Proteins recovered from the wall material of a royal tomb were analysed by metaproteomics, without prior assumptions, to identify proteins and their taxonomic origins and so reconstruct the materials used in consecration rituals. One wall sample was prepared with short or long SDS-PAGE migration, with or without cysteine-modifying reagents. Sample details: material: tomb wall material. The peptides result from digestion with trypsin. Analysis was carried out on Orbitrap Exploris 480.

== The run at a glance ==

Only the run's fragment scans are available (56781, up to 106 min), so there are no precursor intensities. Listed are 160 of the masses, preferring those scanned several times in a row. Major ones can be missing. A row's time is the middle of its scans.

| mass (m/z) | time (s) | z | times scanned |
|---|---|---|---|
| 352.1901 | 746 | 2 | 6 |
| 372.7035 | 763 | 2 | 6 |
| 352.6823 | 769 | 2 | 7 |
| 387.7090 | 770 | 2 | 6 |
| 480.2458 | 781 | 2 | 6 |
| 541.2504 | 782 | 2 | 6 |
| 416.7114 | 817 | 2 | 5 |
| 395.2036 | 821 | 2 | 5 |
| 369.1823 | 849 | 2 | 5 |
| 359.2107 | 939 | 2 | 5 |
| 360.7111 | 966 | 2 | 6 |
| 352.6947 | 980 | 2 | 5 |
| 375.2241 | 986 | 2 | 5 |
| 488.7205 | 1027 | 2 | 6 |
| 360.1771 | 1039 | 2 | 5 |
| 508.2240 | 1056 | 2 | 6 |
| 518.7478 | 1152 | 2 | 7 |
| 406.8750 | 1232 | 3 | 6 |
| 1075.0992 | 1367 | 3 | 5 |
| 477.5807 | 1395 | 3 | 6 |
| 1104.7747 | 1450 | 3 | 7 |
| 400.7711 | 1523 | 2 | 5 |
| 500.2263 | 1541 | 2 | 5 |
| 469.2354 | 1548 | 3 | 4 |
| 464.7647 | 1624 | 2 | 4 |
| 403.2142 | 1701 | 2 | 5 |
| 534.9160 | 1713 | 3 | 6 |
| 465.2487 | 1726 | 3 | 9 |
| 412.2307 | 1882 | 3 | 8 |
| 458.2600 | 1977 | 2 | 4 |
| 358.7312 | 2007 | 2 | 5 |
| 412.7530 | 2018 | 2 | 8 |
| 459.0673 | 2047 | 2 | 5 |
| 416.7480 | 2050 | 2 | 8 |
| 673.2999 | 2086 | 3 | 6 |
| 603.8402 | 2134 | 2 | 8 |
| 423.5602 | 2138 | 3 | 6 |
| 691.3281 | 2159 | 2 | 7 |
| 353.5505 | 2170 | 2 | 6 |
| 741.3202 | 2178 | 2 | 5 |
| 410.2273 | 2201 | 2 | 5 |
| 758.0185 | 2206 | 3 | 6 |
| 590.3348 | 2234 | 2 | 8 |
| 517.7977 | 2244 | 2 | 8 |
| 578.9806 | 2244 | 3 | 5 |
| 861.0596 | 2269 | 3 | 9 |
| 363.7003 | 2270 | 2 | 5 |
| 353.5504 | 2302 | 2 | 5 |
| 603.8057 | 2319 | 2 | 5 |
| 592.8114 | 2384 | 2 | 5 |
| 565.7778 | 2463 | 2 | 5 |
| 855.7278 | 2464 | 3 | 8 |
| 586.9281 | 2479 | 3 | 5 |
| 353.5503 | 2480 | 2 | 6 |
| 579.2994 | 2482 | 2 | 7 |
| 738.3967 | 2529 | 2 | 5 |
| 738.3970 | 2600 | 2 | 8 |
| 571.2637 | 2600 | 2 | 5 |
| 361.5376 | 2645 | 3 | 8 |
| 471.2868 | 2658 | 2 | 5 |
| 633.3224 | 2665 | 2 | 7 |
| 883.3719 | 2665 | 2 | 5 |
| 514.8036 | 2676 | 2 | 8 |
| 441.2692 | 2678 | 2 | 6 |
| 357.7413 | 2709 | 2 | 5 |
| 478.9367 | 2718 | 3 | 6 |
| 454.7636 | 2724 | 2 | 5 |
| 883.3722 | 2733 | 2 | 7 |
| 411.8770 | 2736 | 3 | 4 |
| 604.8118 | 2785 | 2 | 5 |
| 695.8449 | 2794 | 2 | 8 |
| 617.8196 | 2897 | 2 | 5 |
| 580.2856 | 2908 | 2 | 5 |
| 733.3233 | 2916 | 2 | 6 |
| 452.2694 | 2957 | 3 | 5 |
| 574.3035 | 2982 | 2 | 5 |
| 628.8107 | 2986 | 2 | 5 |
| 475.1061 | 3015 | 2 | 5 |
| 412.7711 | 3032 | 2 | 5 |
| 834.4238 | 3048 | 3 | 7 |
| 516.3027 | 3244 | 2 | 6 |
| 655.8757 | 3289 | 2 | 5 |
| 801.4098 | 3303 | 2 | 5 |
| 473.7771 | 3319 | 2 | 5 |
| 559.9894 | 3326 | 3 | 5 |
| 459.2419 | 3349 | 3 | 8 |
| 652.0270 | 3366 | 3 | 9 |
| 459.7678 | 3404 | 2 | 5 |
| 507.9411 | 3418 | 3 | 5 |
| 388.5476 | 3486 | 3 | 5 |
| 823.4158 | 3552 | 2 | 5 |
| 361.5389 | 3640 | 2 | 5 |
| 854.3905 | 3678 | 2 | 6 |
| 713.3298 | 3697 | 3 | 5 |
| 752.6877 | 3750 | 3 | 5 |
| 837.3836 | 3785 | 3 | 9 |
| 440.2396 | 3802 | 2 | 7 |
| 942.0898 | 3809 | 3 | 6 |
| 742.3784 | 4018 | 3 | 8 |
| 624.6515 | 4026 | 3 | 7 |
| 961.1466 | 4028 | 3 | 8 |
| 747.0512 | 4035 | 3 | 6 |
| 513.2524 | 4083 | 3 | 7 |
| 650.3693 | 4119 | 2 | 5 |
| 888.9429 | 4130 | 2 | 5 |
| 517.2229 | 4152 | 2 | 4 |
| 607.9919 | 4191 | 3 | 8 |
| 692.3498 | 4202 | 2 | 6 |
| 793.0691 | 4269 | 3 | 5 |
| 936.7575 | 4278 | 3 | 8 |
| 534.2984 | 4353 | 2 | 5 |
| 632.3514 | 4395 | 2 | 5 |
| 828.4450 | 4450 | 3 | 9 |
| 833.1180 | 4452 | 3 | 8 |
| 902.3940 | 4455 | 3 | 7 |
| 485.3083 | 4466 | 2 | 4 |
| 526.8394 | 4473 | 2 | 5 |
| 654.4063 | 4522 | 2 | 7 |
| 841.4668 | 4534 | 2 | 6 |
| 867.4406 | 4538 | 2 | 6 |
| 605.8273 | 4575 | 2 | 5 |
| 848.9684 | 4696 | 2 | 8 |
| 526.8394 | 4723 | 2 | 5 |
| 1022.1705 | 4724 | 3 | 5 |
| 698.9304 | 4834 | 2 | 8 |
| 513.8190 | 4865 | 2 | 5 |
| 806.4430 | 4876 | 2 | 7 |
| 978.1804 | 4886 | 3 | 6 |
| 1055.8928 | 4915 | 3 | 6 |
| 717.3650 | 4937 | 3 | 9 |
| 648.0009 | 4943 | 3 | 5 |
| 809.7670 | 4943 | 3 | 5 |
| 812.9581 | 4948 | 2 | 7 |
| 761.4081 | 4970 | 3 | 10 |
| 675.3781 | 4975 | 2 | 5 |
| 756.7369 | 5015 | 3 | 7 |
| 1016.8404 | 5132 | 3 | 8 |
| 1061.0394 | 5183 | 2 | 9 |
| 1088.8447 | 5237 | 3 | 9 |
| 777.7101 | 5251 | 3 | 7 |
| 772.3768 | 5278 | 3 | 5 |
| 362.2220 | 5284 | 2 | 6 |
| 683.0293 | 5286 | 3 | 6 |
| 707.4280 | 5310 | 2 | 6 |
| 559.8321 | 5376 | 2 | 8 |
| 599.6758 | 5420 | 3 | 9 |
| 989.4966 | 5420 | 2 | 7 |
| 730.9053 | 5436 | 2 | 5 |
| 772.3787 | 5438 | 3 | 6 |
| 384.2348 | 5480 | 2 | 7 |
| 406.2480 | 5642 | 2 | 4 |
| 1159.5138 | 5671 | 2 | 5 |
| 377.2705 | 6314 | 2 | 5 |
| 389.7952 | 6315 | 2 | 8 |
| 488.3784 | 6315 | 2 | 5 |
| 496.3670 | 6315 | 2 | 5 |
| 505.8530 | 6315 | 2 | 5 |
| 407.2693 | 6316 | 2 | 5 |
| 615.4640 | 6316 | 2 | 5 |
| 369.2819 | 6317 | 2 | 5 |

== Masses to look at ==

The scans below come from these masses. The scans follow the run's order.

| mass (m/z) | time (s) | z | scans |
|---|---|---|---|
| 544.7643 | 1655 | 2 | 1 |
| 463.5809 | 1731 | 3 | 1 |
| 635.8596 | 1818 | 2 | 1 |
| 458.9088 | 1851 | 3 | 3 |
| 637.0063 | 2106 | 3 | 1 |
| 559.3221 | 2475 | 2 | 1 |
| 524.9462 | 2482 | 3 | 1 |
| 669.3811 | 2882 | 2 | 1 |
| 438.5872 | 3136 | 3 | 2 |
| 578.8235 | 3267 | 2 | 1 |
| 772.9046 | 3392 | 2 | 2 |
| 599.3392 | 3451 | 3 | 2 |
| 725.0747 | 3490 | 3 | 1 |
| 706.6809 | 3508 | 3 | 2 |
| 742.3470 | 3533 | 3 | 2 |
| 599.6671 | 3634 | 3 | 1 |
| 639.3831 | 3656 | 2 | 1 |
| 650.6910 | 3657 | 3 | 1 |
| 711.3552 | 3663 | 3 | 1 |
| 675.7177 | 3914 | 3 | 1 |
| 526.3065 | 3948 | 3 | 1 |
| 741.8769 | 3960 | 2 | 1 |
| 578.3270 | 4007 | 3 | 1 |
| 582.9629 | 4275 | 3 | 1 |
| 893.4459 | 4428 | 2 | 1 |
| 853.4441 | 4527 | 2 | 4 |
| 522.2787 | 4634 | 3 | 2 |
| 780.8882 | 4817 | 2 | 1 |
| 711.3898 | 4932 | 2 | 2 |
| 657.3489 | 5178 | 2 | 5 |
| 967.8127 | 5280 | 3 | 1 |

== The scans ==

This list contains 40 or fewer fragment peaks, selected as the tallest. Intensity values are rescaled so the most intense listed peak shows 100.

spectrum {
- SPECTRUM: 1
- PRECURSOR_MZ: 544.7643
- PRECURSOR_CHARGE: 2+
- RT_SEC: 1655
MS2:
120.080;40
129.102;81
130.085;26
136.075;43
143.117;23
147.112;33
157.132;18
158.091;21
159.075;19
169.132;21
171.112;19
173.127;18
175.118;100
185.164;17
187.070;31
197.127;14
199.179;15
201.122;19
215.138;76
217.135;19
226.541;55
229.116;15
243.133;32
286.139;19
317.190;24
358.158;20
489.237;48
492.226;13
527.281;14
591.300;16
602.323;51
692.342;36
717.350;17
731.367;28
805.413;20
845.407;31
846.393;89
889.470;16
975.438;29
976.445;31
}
Rank 1: IEDELGDAAR
Assignment confidence: 99%
Alternative assignments: none in contention
Identified fragments:
175.118 y1
317.190 y3
489.237 y5
602.323 y6
731.367 y7
846.393 y8
975.438 y9
243.133 b2
358.158 b3
158.091 y1-NH3
215.138 a2
143.117 LG-CO internal
159.075 DA-CO internal
171.112 LG internal
187.070 DA internal
286.139 LGD internal
976.445 y9 isotope

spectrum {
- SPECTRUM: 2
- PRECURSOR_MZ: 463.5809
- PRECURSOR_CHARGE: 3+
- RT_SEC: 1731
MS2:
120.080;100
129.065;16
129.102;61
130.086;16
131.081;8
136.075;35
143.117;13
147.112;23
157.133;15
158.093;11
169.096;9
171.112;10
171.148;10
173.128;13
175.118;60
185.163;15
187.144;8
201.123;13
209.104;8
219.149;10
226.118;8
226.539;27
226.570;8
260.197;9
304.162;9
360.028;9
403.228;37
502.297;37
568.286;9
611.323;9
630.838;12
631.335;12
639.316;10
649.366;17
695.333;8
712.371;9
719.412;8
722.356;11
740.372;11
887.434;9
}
Rank 1: GAGRPEATFALE(+14.02)R
Assignment confidence: 35%
Alternative assignments: GAGRPEATFAIE(+14.02)R [35%]
Identified fragments for the first candidate:
175.118 y1
502.297 y4
649.366 y5
630.838 y11 2+
129.065 b2
568.286 b6
639.316 b7
740.372 b8
887.434 b9
722.356 b8-H2O
158.093 a3
611.323 a7
712.371 a8
120.080 imm F
631.335 y11 2+ isotope

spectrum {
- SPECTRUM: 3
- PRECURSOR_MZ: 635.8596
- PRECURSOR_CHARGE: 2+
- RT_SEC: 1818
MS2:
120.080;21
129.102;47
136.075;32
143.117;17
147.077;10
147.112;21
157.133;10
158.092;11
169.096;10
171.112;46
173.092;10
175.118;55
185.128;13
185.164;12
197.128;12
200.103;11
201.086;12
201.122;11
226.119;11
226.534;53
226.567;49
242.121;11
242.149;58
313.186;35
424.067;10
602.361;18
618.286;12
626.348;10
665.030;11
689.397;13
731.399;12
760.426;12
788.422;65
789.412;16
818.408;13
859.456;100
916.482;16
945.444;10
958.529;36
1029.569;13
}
Rank 1: VAAAVAGEGTAVVR
Assignment confidence: 99%
Alternative assignments: none in contention
Identified fragments:
175.118 y1
602.361 y6
731.399 y7
788.422 y8
859.456 y9
958.529 y10
1029.569 y11
171.112 b2
242.149 b3
313.186 b4
158.092 y1-NH3
143.117 a2
173.092 TA internal

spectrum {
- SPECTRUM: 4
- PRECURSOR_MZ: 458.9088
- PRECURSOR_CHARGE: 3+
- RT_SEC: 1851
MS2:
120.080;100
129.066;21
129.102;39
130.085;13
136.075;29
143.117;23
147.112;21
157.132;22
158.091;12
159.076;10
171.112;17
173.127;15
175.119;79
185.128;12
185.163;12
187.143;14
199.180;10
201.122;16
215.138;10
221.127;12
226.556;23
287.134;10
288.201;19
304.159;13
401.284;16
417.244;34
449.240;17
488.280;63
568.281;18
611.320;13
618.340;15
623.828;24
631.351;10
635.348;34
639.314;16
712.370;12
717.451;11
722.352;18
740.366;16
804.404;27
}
Rank 1: GAGRPEATFAIER
Assignment confidence: 98%
Alternative assignments: none in contention
Identified fragments:
175.119 y1
304.159 y2
417.244 y3
488.280 y4
635.348 y5
623.828 y11 2+
129.066 b2
568.281 b6
639.314 b7
740.366 b8
287.134 y2-NH3
722.352 b8-H2O
158.091 a3
611.320 a7
712.370 a8
157.132 AI-CO internal
185.128 AI internal
120.080 imm F

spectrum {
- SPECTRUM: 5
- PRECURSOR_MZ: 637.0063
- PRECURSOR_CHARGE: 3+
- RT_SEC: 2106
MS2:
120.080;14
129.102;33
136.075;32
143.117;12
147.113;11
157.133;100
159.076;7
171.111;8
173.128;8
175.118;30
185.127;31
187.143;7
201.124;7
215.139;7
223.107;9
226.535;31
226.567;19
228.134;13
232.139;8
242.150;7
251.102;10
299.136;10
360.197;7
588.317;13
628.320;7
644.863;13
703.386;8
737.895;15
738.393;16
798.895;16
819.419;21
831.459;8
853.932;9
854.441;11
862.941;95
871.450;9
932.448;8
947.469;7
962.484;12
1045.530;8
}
Rank 1: AISYADIAK(+14.02)GGTVRDETK
Assignment confidence: 35%
Alternative assignments: none in contention
Identified fragments:
147.113 y1
962.484 y9
588.317 y11 2+
644.863 y12 2+
737.895 y14 2+
819.419 y15 2+
862.941 y16 2+
185.127 b2
129.102 y1-H2O
853.932 y16-H2O 2+
157.133 a2
159.076 GT internal
173.128 IS-CO internal
201.124 IS internal
223.107 SY-CO internal
251.102 SY internal
136.075 imm Y
738.393 y14 2+ isotope

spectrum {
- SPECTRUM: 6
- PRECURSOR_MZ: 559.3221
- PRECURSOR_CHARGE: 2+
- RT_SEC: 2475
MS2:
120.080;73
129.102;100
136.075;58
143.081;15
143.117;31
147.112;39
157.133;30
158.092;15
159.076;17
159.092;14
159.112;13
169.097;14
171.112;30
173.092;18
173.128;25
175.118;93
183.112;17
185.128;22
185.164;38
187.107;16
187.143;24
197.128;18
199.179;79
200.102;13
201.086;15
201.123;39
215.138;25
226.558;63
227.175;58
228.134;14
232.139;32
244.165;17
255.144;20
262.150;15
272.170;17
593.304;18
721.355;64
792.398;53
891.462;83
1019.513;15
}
Rank 1: LIVAGASAYPR
Assignment confidence: 50%
Alternative assignments: LVIAGASAYPR [25%]
Identified fragments for the first candidate:
175.118 y1
272.170 y2
593.304 y5
721.355 y7
792.398 y8
891.462 y9
227.175 b2
158.092 y1-NH3
255.144 y2-NH3
199.179 a2
143.117 VA-CO internal
159.076 AS internal
171.112 VA internal
200.102 AGA internal
228.134 VAG internal
136.075 imm Y

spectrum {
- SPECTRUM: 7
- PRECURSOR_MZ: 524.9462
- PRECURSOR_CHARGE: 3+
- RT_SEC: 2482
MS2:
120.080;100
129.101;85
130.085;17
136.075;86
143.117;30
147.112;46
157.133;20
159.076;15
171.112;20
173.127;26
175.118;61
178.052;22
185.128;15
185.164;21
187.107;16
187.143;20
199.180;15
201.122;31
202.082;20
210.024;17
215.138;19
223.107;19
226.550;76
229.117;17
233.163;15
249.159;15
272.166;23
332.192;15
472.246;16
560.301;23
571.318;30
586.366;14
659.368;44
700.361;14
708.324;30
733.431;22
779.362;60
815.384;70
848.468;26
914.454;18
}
Rank 1: RVESVEDVVEVGQK
Assignment confidence: 99%
Alternative assignments: none in contention
Identified fragments:
147.112 y1
332.192 y3
560.301 y5
659.368 y6
472.246 b4
571.318 b5
700.361 b6
815.384 b7
914.454 b8
129.101 y1-H2O
130.085 y1-NH3
120.080 b2-NH3 2+

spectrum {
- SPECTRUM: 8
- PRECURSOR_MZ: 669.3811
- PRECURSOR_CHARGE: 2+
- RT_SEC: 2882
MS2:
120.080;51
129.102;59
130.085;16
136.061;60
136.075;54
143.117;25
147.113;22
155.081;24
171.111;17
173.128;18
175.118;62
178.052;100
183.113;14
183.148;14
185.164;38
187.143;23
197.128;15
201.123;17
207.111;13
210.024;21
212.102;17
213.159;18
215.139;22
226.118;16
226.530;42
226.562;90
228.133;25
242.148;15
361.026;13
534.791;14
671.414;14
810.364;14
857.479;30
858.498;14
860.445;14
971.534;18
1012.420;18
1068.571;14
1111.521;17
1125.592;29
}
Rank 1: LVGPNGEQVGIVR
Assignment confidence: 99%
Alternative assignments: none in contention
Identified fragments:
175.118 y1
671.414 y6
857.479 y8
1068.571 y10
534.791 y10 2+
1125.592 y11
213.159 b2
185.164 a2

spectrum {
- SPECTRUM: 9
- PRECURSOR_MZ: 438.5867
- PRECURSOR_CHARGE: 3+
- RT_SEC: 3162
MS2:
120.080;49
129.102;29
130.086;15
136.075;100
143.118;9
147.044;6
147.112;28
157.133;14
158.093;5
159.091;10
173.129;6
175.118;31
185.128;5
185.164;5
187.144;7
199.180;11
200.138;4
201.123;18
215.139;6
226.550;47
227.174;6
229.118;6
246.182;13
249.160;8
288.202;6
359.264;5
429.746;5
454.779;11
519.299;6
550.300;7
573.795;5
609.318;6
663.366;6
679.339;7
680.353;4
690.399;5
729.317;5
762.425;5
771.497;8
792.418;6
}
Rank 1: YIEHADLLIVK
Assignment confidence: 99%
Alternative assignments: none in contention
Identified fragments:
147.112 y1
246.182 y2
359.264 y3
771.497 y7
454.779 y8 2+
519.299 y9 2+
729.317 b6
129.102 y1-H2O
130.086 y1-NH3
249.160 a2
136.075 imm Y

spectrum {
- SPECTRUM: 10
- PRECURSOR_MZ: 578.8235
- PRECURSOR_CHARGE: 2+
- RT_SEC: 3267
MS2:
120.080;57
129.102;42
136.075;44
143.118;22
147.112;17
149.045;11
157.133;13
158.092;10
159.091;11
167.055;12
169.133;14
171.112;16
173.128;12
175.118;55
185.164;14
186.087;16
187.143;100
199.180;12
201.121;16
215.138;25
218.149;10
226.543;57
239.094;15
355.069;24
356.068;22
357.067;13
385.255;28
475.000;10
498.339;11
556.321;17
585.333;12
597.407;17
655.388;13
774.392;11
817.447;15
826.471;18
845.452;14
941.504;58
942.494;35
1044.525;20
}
Rank 1: TIDNDIVPIR isolated at M+1
Assignment confidence: 98%
Alternative assignments: none in contention
Identified fragments:
175.118 y1
385.255 y3
597.407 y5
826.471 y7
941.504 y8
215.138 b2
158.092 y1-NH3
187.143 a2

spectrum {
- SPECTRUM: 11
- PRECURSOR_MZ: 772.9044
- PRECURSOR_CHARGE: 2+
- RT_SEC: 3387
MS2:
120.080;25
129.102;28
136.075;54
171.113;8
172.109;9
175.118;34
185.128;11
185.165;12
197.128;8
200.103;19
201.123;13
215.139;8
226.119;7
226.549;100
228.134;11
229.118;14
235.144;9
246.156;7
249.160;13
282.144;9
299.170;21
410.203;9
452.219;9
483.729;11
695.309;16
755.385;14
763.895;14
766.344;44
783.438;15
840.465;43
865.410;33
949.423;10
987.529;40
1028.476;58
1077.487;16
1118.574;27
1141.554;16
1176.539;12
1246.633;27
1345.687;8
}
Rank 1: QAVQMFGPAQAAVAR
Assignment confidence: 99%
Alternative assignments: none in contention
Identified fragments:
175.118 y1
246.156 y2
783.438 y8
840.465 y9
987.529 y10
1118.574 y11
1246.633 y12
1345.687 y13
200.103 b2
299.170 b3
282.144 b3-NH3
410.203 b4-NH3
172.109 a2
763.895 precursor-H2O 2+
226.119 GPA internal
120.080 imm F

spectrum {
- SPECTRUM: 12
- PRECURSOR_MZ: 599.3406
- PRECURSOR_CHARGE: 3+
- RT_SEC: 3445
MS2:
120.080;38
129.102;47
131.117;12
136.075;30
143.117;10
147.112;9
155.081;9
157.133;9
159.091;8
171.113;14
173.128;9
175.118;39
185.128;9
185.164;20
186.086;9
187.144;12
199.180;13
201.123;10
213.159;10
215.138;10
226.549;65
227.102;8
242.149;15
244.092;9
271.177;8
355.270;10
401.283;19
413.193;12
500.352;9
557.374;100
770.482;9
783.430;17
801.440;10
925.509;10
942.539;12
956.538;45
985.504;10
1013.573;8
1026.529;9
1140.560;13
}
Rank 1: KLLDQGQAGDNVGLLVR
Assignment confidence: 99%
Alternative assignments: none in contention
Identified fragments:
175.118 y1
500.352 y4
557.374 y5
770.482 y7
942.539 y9
1013.573 y10
355.270 b3
783.430 b7
1026.529 b10
1140.560 b11
925.509 y9-NH3
244.092 AGD internal

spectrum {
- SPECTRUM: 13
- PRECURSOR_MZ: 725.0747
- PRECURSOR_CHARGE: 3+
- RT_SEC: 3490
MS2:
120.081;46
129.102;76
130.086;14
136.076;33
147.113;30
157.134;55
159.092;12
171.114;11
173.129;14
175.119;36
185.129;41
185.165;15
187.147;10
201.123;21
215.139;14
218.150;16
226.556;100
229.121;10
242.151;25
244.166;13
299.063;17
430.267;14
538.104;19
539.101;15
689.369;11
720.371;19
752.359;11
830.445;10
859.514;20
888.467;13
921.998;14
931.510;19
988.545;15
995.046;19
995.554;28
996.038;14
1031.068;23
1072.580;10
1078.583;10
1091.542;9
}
Rank 1: LAGASGTKGTLDLETADKLLAK
Assignment confidence: 90%
Alternative assignments: none in contention
Identified fragments:
147.113 y1
218.150 y2
430.267 y8 2+
995.046 y20 2+
185.129 b2
242.151 b3
921.998 b19 2+
129.102 y1-H2O
130.086 y1-NH3
201.123 y2-NH3
157.134 a2
995.554 y20 2+ isotope

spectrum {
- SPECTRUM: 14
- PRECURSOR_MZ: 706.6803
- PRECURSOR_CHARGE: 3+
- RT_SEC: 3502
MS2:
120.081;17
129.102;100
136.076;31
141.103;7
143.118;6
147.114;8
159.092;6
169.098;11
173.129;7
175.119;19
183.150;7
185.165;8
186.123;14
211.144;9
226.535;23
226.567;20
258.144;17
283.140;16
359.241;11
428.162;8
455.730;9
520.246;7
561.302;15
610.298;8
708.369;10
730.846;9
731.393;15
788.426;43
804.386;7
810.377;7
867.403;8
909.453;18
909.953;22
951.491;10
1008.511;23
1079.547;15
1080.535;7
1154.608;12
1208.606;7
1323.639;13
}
Rank 1: DGKPLFHDEAGYGGLSDLAR
Assignment confidence: 99%
Alternative assignments: none in contention
Identified fragments:
175.119 y1
359.241 y3
561.302 y5
731.393 y7
788.426 y8
951.491 y9
1008.511 y10
1079.547 y11
1208.606 y12
1323.639 y13
730.846 y14 2+
804.386 y15 2+
909.453 y17 2+
455.730 b8 2+
520.246 b9 2+
283.140 b3-H2O
183.150 PL-CO internal
186.123 GK internal
211.144 PL internal
258.144 GLS internal
610.298 PLFHD internal
120.081 imm F
136.076 imm Y
909.953 y17 2+ isotope

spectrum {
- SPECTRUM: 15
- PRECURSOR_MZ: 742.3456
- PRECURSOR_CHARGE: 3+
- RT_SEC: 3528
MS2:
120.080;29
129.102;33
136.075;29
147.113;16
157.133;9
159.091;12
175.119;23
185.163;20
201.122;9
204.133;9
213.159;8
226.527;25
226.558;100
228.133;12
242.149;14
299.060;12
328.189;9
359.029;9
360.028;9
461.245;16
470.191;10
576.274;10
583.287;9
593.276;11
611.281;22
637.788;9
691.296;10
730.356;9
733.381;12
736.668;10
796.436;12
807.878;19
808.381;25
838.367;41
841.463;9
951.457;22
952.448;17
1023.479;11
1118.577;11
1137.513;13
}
Rank 1: GTSDHLPDTVNHLFDDAQSR
Assignment confidence: 90%
Alternative assignments: none in contention
Identified fragments:
175.119 y1
461.245 y4
576.274 y5
691.296 y6
838.367 y7
951.457 y8
807.878 y14 2+
611.281 b6
1023.479 b10
1137.513 b11
637.788 b12 2+
593.276 b6-H2O
736.668 precursor-NH3 3+
120.080 imm F
808.381 y14 2+ isotope

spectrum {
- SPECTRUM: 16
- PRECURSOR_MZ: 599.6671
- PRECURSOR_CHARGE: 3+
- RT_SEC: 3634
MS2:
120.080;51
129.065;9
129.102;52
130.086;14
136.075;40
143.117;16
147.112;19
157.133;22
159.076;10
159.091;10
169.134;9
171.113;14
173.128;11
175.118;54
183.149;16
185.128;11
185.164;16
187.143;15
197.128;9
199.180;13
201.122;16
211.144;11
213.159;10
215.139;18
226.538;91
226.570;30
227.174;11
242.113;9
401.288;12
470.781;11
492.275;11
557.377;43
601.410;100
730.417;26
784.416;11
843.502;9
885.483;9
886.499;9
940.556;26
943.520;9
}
Against scan 12, the neutral mass is about 0.98 Da heavier. Recurring here: scan 12's y1 and y5. Moved by the same mass: that scan's y9 to 943.520.
Rank 1: KLLDQGQAGDN(+0.98)VGLLVR
Assignment confidence: 65%
Alternative assignments: KLLDQGQ(+0.98)AGDNVGLLVR [5%]; KLLDQ(+0.98)GQAGDNVGLLVR [5%]
Identified fragments for the first candidate:
175.118 y1
557.377 y5
886.499 y8
943.520 y9
169.134 b3-H2O 2+

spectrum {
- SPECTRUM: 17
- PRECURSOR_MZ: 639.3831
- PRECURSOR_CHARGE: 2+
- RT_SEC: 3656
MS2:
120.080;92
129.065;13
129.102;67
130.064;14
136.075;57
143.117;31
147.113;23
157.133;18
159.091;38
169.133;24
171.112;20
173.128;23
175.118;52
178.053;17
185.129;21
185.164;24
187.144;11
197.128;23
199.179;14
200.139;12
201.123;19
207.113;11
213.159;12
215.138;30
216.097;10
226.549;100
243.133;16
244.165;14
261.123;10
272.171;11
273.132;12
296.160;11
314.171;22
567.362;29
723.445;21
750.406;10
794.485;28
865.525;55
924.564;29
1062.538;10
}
Rank 1: EIAVAAGVPVVPR
Assignment confidence: 99%
Alternative assignments: none in contention
Identified fragments:
175.118 y1
272.171 y2
567.362 y5
723.445 y7
794.485 y8
865.525 y9
243.133 b2
314.171 b3
296.160 b3-H2O
215.138 a2

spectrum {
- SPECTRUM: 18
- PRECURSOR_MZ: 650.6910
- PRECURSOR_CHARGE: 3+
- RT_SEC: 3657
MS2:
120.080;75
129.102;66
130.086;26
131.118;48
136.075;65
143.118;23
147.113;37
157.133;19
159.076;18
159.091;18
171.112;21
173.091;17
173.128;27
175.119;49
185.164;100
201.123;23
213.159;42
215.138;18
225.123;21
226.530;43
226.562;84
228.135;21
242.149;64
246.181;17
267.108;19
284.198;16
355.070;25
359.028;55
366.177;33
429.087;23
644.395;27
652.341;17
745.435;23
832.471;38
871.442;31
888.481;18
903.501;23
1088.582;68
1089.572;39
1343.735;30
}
Rank 1: LQVEHPITEASTGIDLVK
Assignment confidence: 90%
Alternative assignments: none in contention
Identified fragments:
147.113 y1
246.181 y2
644.395 y6
745.435 y7
832.471 y8
903.501 y9
1343.735 y13
242.149 b2
129.102 y1-H2O
130.086 y1-NH3
225.123 b2-NH3
366.177 VEH internal

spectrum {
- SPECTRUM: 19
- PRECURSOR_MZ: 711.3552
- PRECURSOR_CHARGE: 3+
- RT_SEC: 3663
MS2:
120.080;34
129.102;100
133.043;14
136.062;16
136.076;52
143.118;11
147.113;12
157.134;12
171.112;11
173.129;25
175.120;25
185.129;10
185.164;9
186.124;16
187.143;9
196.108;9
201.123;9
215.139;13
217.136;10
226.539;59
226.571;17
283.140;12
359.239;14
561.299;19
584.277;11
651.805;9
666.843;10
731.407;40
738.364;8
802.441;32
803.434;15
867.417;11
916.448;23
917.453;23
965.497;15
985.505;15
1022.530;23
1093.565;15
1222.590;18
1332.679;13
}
Rank 1: unknown

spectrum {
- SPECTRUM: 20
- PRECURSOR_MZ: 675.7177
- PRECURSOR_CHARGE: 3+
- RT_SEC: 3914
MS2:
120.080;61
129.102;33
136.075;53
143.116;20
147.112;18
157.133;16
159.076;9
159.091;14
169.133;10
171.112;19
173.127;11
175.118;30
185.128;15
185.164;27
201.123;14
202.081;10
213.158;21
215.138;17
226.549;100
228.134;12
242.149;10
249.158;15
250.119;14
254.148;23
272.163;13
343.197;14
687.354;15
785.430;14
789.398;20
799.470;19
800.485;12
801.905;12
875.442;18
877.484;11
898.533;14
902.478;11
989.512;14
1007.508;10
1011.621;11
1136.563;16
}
Rank 1: GTLAINSEVEIVGIRPTQK
Assignment confidence: 90%
Alternative assignments: none in contention
Identified fragments:
147.112 y1
799.470 y7
898.533 y8
1011.621 y9
785.430 y14 2+
877.484 y16 2+
159.076 b2
272.163 b3
343.197 b4
129.102 y1-H2O
228.134 y4-H2O 2+
254.148 b3-H2O

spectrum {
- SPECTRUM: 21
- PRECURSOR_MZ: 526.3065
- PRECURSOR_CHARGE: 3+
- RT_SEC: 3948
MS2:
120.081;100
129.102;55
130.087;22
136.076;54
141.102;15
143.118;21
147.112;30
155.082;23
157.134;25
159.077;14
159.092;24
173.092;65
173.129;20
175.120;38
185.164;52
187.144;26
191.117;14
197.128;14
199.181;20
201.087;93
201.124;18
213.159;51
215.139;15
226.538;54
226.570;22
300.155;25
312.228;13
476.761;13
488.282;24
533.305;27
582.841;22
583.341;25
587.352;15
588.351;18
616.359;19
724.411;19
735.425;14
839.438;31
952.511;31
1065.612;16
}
Rank 1: AEVLVLIDHVGGQVK
Assignment confidence: 99%
Alternative assignments: none in contention
Identified fragments:
147.112 y1
488.282 y5
587.352 y6
724.411 y7
839.438 y8
952.511 y9
476.761 y9 2+
1065.612 y10
533.305 y10 2+
582.841 y11 2+
201.087 b2
300.155 b3
129.102 y1-H2O
130.087 y1-NH3
173.092 a2
312.228 VLV internal
583.341 y11 2+ isotope

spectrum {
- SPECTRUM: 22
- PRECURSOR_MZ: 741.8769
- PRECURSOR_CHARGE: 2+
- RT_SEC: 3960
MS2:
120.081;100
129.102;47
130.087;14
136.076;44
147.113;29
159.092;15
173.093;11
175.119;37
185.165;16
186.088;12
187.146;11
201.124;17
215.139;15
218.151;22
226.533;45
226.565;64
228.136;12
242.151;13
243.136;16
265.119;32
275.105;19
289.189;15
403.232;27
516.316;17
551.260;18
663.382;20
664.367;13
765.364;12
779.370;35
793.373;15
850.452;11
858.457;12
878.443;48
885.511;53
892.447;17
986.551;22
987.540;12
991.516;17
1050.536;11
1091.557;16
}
Rank 1: EYGFTPEAVVTAAK
Assignment confidence: 90%
Alternative assignments: none in contention
Identified fragments:
147.113 y1
218.151 y2
289.189 y3
885.511 y9
986.551 y10
129.102 y1-H2O
130.087 y1-NH3
201.124 y2-NH3
275.105 b2-H2O
265.119 a2
120.081 imm F
136.076 imm Y

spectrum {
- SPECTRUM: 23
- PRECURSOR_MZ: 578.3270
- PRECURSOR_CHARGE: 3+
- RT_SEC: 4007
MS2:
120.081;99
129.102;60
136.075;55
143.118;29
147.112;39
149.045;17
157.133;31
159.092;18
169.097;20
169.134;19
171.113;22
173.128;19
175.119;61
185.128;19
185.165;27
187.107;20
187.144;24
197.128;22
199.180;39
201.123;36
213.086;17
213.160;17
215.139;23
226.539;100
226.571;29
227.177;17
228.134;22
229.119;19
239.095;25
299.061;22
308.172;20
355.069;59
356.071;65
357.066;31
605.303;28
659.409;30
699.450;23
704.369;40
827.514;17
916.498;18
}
Rank 1: GHLPAEVLDAAAVTIQK
Assignment confidence: 80%
Alternative assignments: none in contention
Identified fragments:
147.112 y1
659.409 y6
916.498 y9
308.172 b3
605.303 b6
704.369 b7
129.102 y1-H2O

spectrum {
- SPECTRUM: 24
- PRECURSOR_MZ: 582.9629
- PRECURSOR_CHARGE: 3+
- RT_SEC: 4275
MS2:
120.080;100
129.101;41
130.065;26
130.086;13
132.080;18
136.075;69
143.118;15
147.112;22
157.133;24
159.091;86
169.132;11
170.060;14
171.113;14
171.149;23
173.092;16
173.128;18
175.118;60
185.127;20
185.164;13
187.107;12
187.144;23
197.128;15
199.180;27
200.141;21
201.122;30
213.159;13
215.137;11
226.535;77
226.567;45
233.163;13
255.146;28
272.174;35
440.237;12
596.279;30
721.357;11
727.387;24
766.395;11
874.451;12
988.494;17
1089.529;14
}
Rank 1: WLGGMLTNFSTVHQR
Assignment confidence: 90%
Alternative assignments: none in contention
Identified fragments:
175.118 y1
440.237 y3
727.387 y6
874.451 y7
988.494 y8
1089.529 y9
272.174 a2
120.080 imm F
159.091 imm W

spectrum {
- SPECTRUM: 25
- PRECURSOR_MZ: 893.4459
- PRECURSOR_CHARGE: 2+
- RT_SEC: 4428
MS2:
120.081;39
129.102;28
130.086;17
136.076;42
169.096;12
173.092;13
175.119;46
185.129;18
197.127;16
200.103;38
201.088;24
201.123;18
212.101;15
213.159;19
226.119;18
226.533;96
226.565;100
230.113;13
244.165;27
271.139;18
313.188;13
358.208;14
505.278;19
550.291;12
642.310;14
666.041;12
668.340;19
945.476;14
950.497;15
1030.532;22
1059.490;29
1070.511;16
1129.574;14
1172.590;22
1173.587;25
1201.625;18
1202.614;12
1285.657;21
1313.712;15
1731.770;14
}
Rank 1: EAAQTLLNNYYFNPK
Assignment confidence: 99%
Alternative assignments: none in contention
Identified fragments:
244.165 y2
358.208 y3
505.278 y4
668.340 y5
1059.490 y8
1285.657 y10
201.088 b2
129.102 y1-H2O
130.086 y1-NH3
173.092 a2
271.139 AAQ internal
120.081 imm F
136.076 imm Y

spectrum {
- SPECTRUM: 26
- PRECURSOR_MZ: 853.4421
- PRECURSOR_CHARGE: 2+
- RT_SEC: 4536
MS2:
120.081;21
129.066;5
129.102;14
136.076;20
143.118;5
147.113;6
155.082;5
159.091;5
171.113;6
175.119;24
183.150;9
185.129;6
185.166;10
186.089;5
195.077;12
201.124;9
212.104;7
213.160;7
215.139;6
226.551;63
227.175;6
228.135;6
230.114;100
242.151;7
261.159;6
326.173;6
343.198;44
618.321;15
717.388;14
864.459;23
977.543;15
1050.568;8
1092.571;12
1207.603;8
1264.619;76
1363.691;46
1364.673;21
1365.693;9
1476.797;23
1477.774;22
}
Rank 1: TQLVGDDLFVTNVER
Assignment confidence: 99%
Alternative assignments: none in contention
Identified fragments:
175.119 y1
618.321 y5
717.388 y6
864.459 y7
977.543 y8
1092.571 y9
1207.603 y10
1264.619 y11
1363.691 y12
230.114 b2
343.198 b3
212.104 b2-H2O
326.173 b3-NH3
185.166 LV-CO internal
201.124 VT internal
213.160 LV internal
242.151 QL internal
261.159 LF internal
120.081 imm F

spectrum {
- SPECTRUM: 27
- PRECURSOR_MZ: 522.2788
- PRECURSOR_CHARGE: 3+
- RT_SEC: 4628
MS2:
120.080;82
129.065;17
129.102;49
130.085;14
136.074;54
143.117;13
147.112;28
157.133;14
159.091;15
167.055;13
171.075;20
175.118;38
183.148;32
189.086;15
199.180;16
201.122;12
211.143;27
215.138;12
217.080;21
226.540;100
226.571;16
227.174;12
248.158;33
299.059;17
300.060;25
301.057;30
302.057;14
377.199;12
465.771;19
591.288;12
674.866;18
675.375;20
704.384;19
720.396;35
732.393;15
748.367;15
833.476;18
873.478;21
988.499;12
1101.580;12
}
Rank 1: TDFDRLILDVETK
Assignment confidence: 99%
Alternative assignments: none in contention
Identified fragments:
147.112 y1
248.158 y2
377.199 y3
591.288 y5
704.384 y6
465.771 y8 2+
674.866 y11 2+
732.393 y12 2+
217.080 b2
748.367 b6
129.102 y1-H2O
130.085 y1-NH3
189.086 a2
120.080 imm F

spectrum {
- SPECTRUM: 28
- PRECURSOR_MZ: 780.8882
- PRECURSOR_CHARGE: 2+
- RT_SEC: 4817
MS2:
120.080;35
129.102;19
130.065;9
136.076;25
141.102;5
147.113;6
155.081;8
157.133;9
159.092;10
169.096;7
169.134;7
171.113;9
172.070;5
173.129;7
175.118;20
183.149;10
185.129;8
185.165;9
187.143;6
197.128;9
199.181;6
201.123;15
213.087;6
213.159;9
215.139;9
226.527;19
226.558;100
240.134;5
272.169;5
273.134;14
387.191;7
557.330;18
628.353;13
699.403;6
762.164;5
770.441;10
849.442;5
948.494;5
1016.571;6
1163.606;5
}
Rank 1: NWDEFVAAAPALEK
Assignment confidence: 90%
Alternative assignments: none in contention
Identified fragments:
147.113 y1
557.330 y5
699.403 y7
770.441 y8
1016.571 y10
129.102 y1-H2O
273.134 a2
240.134 AAP internal
120.080 imm F
159.092 imm W

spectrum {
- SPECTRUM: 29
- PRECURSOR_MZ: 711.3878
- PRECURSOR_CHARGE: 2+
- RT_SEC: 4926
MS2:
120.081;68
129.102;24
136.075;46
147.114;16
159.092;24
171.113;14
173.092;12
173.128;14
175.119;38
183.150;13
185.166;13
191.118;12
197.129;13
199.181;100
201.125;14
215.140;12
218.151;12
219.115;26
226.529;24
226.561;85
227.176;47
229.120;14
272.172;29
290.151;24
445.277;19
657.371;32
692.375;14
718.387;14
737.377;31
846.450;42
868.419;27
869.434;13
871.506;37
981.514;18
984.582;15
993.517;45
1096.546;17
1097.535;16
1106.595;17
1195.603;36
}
Rank 1: LIVDLMYEGGIAK
Assignment confidence: 99%
Alternative assignments: none in contention
Identified fragments:
147.114 y1
218.151 y2
445.277 y5
737.377 y7
868.419 y8
981.514 y9
1096.546 y10
1195.603 y11
227.176 b2
129.102 y1-H2O
201.125 y2-NH3
199.181 a2
136.075 imm Y

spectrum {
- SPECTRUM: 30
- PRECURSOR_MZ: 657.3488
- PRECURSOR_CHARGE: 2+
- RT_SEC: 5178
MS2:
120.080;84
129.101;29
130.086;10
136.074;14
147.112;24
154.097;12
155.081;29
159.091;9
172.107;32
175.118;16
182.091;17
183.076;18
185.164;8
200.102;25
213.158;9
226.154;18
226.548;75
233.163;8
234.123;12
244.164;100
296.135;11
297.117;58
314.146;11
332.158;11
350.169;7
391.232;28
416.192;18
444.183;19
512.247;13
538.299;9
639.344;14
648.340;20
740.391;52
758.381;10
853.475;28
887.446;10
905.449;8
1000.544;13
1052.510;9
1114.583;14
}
Rank 1: QANFITTFFPK
Assignment confidence: 99%
Alternative assignments: none in contention
Identified fragments:
147.112 y1
244.164 y2
391.232 y3
538.299 y4
639.344 y5
740.391 y6
853.475 y7
1000.544 y8
1114.583 y9
200.102 b2
314.146 b3
129.101 y1-H2O
130.086 y1-NH3
226.154 y2-H2O
182.091 b2-H2O
183.076 b2-NH3
296.135 b3-H2O
297.117 b3-NH3
444.183 b4-NH3
758.381 b7-H2O
905.449 b8-H2O
1052.510 b9-H2O
172.107 a2
648.340 precursor-H2O 2+
332.158 TTF-H2O internal
350.169 TTF internal
120.080 imm F

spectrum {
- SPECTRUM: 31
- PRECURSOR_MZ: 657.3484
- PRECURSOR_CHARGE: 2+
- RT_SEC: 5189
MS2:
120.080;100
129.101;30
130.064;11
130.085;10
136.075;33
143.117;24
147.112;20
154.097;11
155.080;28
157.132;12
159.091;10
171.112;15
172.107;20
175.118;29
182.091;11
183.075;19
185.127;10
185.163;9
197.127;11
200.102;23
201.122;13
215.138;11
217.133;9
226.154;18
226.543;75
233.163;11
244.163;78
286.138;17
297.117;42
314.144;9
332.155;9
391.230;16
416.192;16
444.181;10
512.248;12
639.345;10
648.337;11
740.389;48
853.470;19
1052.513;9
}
The same precursor as scan 30 and at about the same time. The peaks in common include scan 30's b2, b3, y1, y2, y3, y5, y6 and y7.
Rank 1: QANFITTFFPK
Assignment confidence: 99%
Alternative assignments: none in contention
Identified fragments:
147.112 y1
244.163 y2
391.230 y3
639.345 y5
740.389 y6
853.470 y7
200.102 b2
314.144 b3
129.101 y1-H2O
130.085 y1-NH3
226.154 y2-H2O
182.091 b2-H2O
183.075 b2-NH3
297.117 b3-NH3
444.181 b4-NH3
1052.513 b9-H2O
172.107 a2
648.337 precursor-H2O 2+
197.127 IT-H2O internal
215.138 IT internal
120.080 imm F

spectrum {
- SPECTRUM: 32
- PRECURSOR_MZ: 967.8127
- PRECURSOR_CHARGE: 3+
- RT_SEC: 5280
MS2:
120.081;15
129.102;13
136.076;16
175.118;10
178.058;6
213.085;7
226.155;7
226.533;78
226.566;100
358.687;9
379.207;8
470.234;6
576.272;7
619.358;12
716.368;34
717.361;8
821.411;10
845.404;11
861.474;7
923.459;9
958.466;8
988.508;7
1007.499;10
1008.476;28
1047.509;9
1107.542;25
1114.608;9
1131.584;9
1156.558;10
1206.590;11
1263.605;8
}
Rank 1: GQAAWVAGIQDANPDLSVVYEPVGSGSGR isolated at M+1
Assignment confidence: 60%
Alternative assignments: none in contention
Identified fragments:
175.118 y1
716.368 y8
358.687 y8 2+
845.404 y9
1008.476 y10
1107.542 y11
1206.590 y12
136.076 imm Y

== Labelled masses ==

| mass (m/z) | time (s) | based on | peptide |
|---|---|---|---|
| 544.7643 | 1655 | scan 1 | IEDELGDAAR |
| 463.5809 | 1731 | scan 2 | GAGRPEATFALE(+14.02)R (only a guess) |
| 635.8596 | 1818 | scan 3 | VAAAVAGEGTAVVR |
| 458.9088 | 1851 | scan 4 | GAGRPEATFAIER |
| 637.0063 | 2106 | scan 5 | AISYADIAK(+14.02)GGTVRDETK (only a guess) |
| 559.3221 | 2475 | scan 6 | LIVAGASAYPR (uncertain) |
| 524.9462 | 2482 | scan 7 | RVESVEDVVEVGQK |
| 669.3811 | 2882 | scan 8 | LVGPNGEQVGIVR |
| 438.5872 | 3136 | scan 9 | YIEHADLLIVK |
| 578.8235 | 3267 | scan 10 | TIDNDIVPIR isolated at M+1 |
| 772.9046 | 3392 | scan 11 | QAVQMFGPAQAAVAR |
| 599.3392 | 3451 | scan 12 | KLLDQGQAGDNVGLLVR |
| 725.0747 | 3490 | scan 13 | LAGASGTKGTLDLETADKLLAK |
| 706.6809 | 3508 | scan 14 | DGKPLFHDEAGYGGLSDLAR |
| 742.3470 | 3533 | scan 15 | GTSDHLPDTVNHLFDDAQSR |
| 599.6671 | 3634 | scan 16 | KLLDQGQAGDN(+0.98)VGLLVR (uncertain) |
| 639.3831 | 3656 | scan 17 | EIAVAAGVPVVPR |
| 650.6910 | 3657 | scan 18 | LQVEHPITEASTGIDLVK |
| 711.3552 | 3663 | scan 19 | not assigned |
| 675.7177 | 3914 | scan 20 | GTLAINSEVEIVGIRPTQK |
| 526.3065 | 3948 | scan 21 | AEVLVLIDHVGGQVK |
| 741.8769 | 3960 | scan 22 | EYGFTPEAVVTAAK |
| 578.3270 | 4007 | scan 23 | GHLPAEVLDAAAVTIQK (uncertain) |
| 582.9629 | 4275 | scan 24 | WLGGMLTNFSTVHQR |
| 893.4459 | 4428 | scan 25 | EAAQTLLNNYYFNPK |
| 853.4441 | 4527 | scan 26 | TQLVGDDLFVTNVER |
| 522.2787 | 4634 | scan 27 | TDFDRLILDVETK |
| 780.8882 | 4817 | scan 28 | NWDEFVAAAPALEK |
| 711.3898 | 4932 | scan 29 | LIVDLMYEGGIAK |
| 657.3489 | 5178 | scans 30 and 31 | QANFITTFFPK |
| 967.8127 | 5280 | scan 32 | GQAAWVAGIQDANPDLSVVYEPVGSGSGR isolated at M+1 (uncertain) |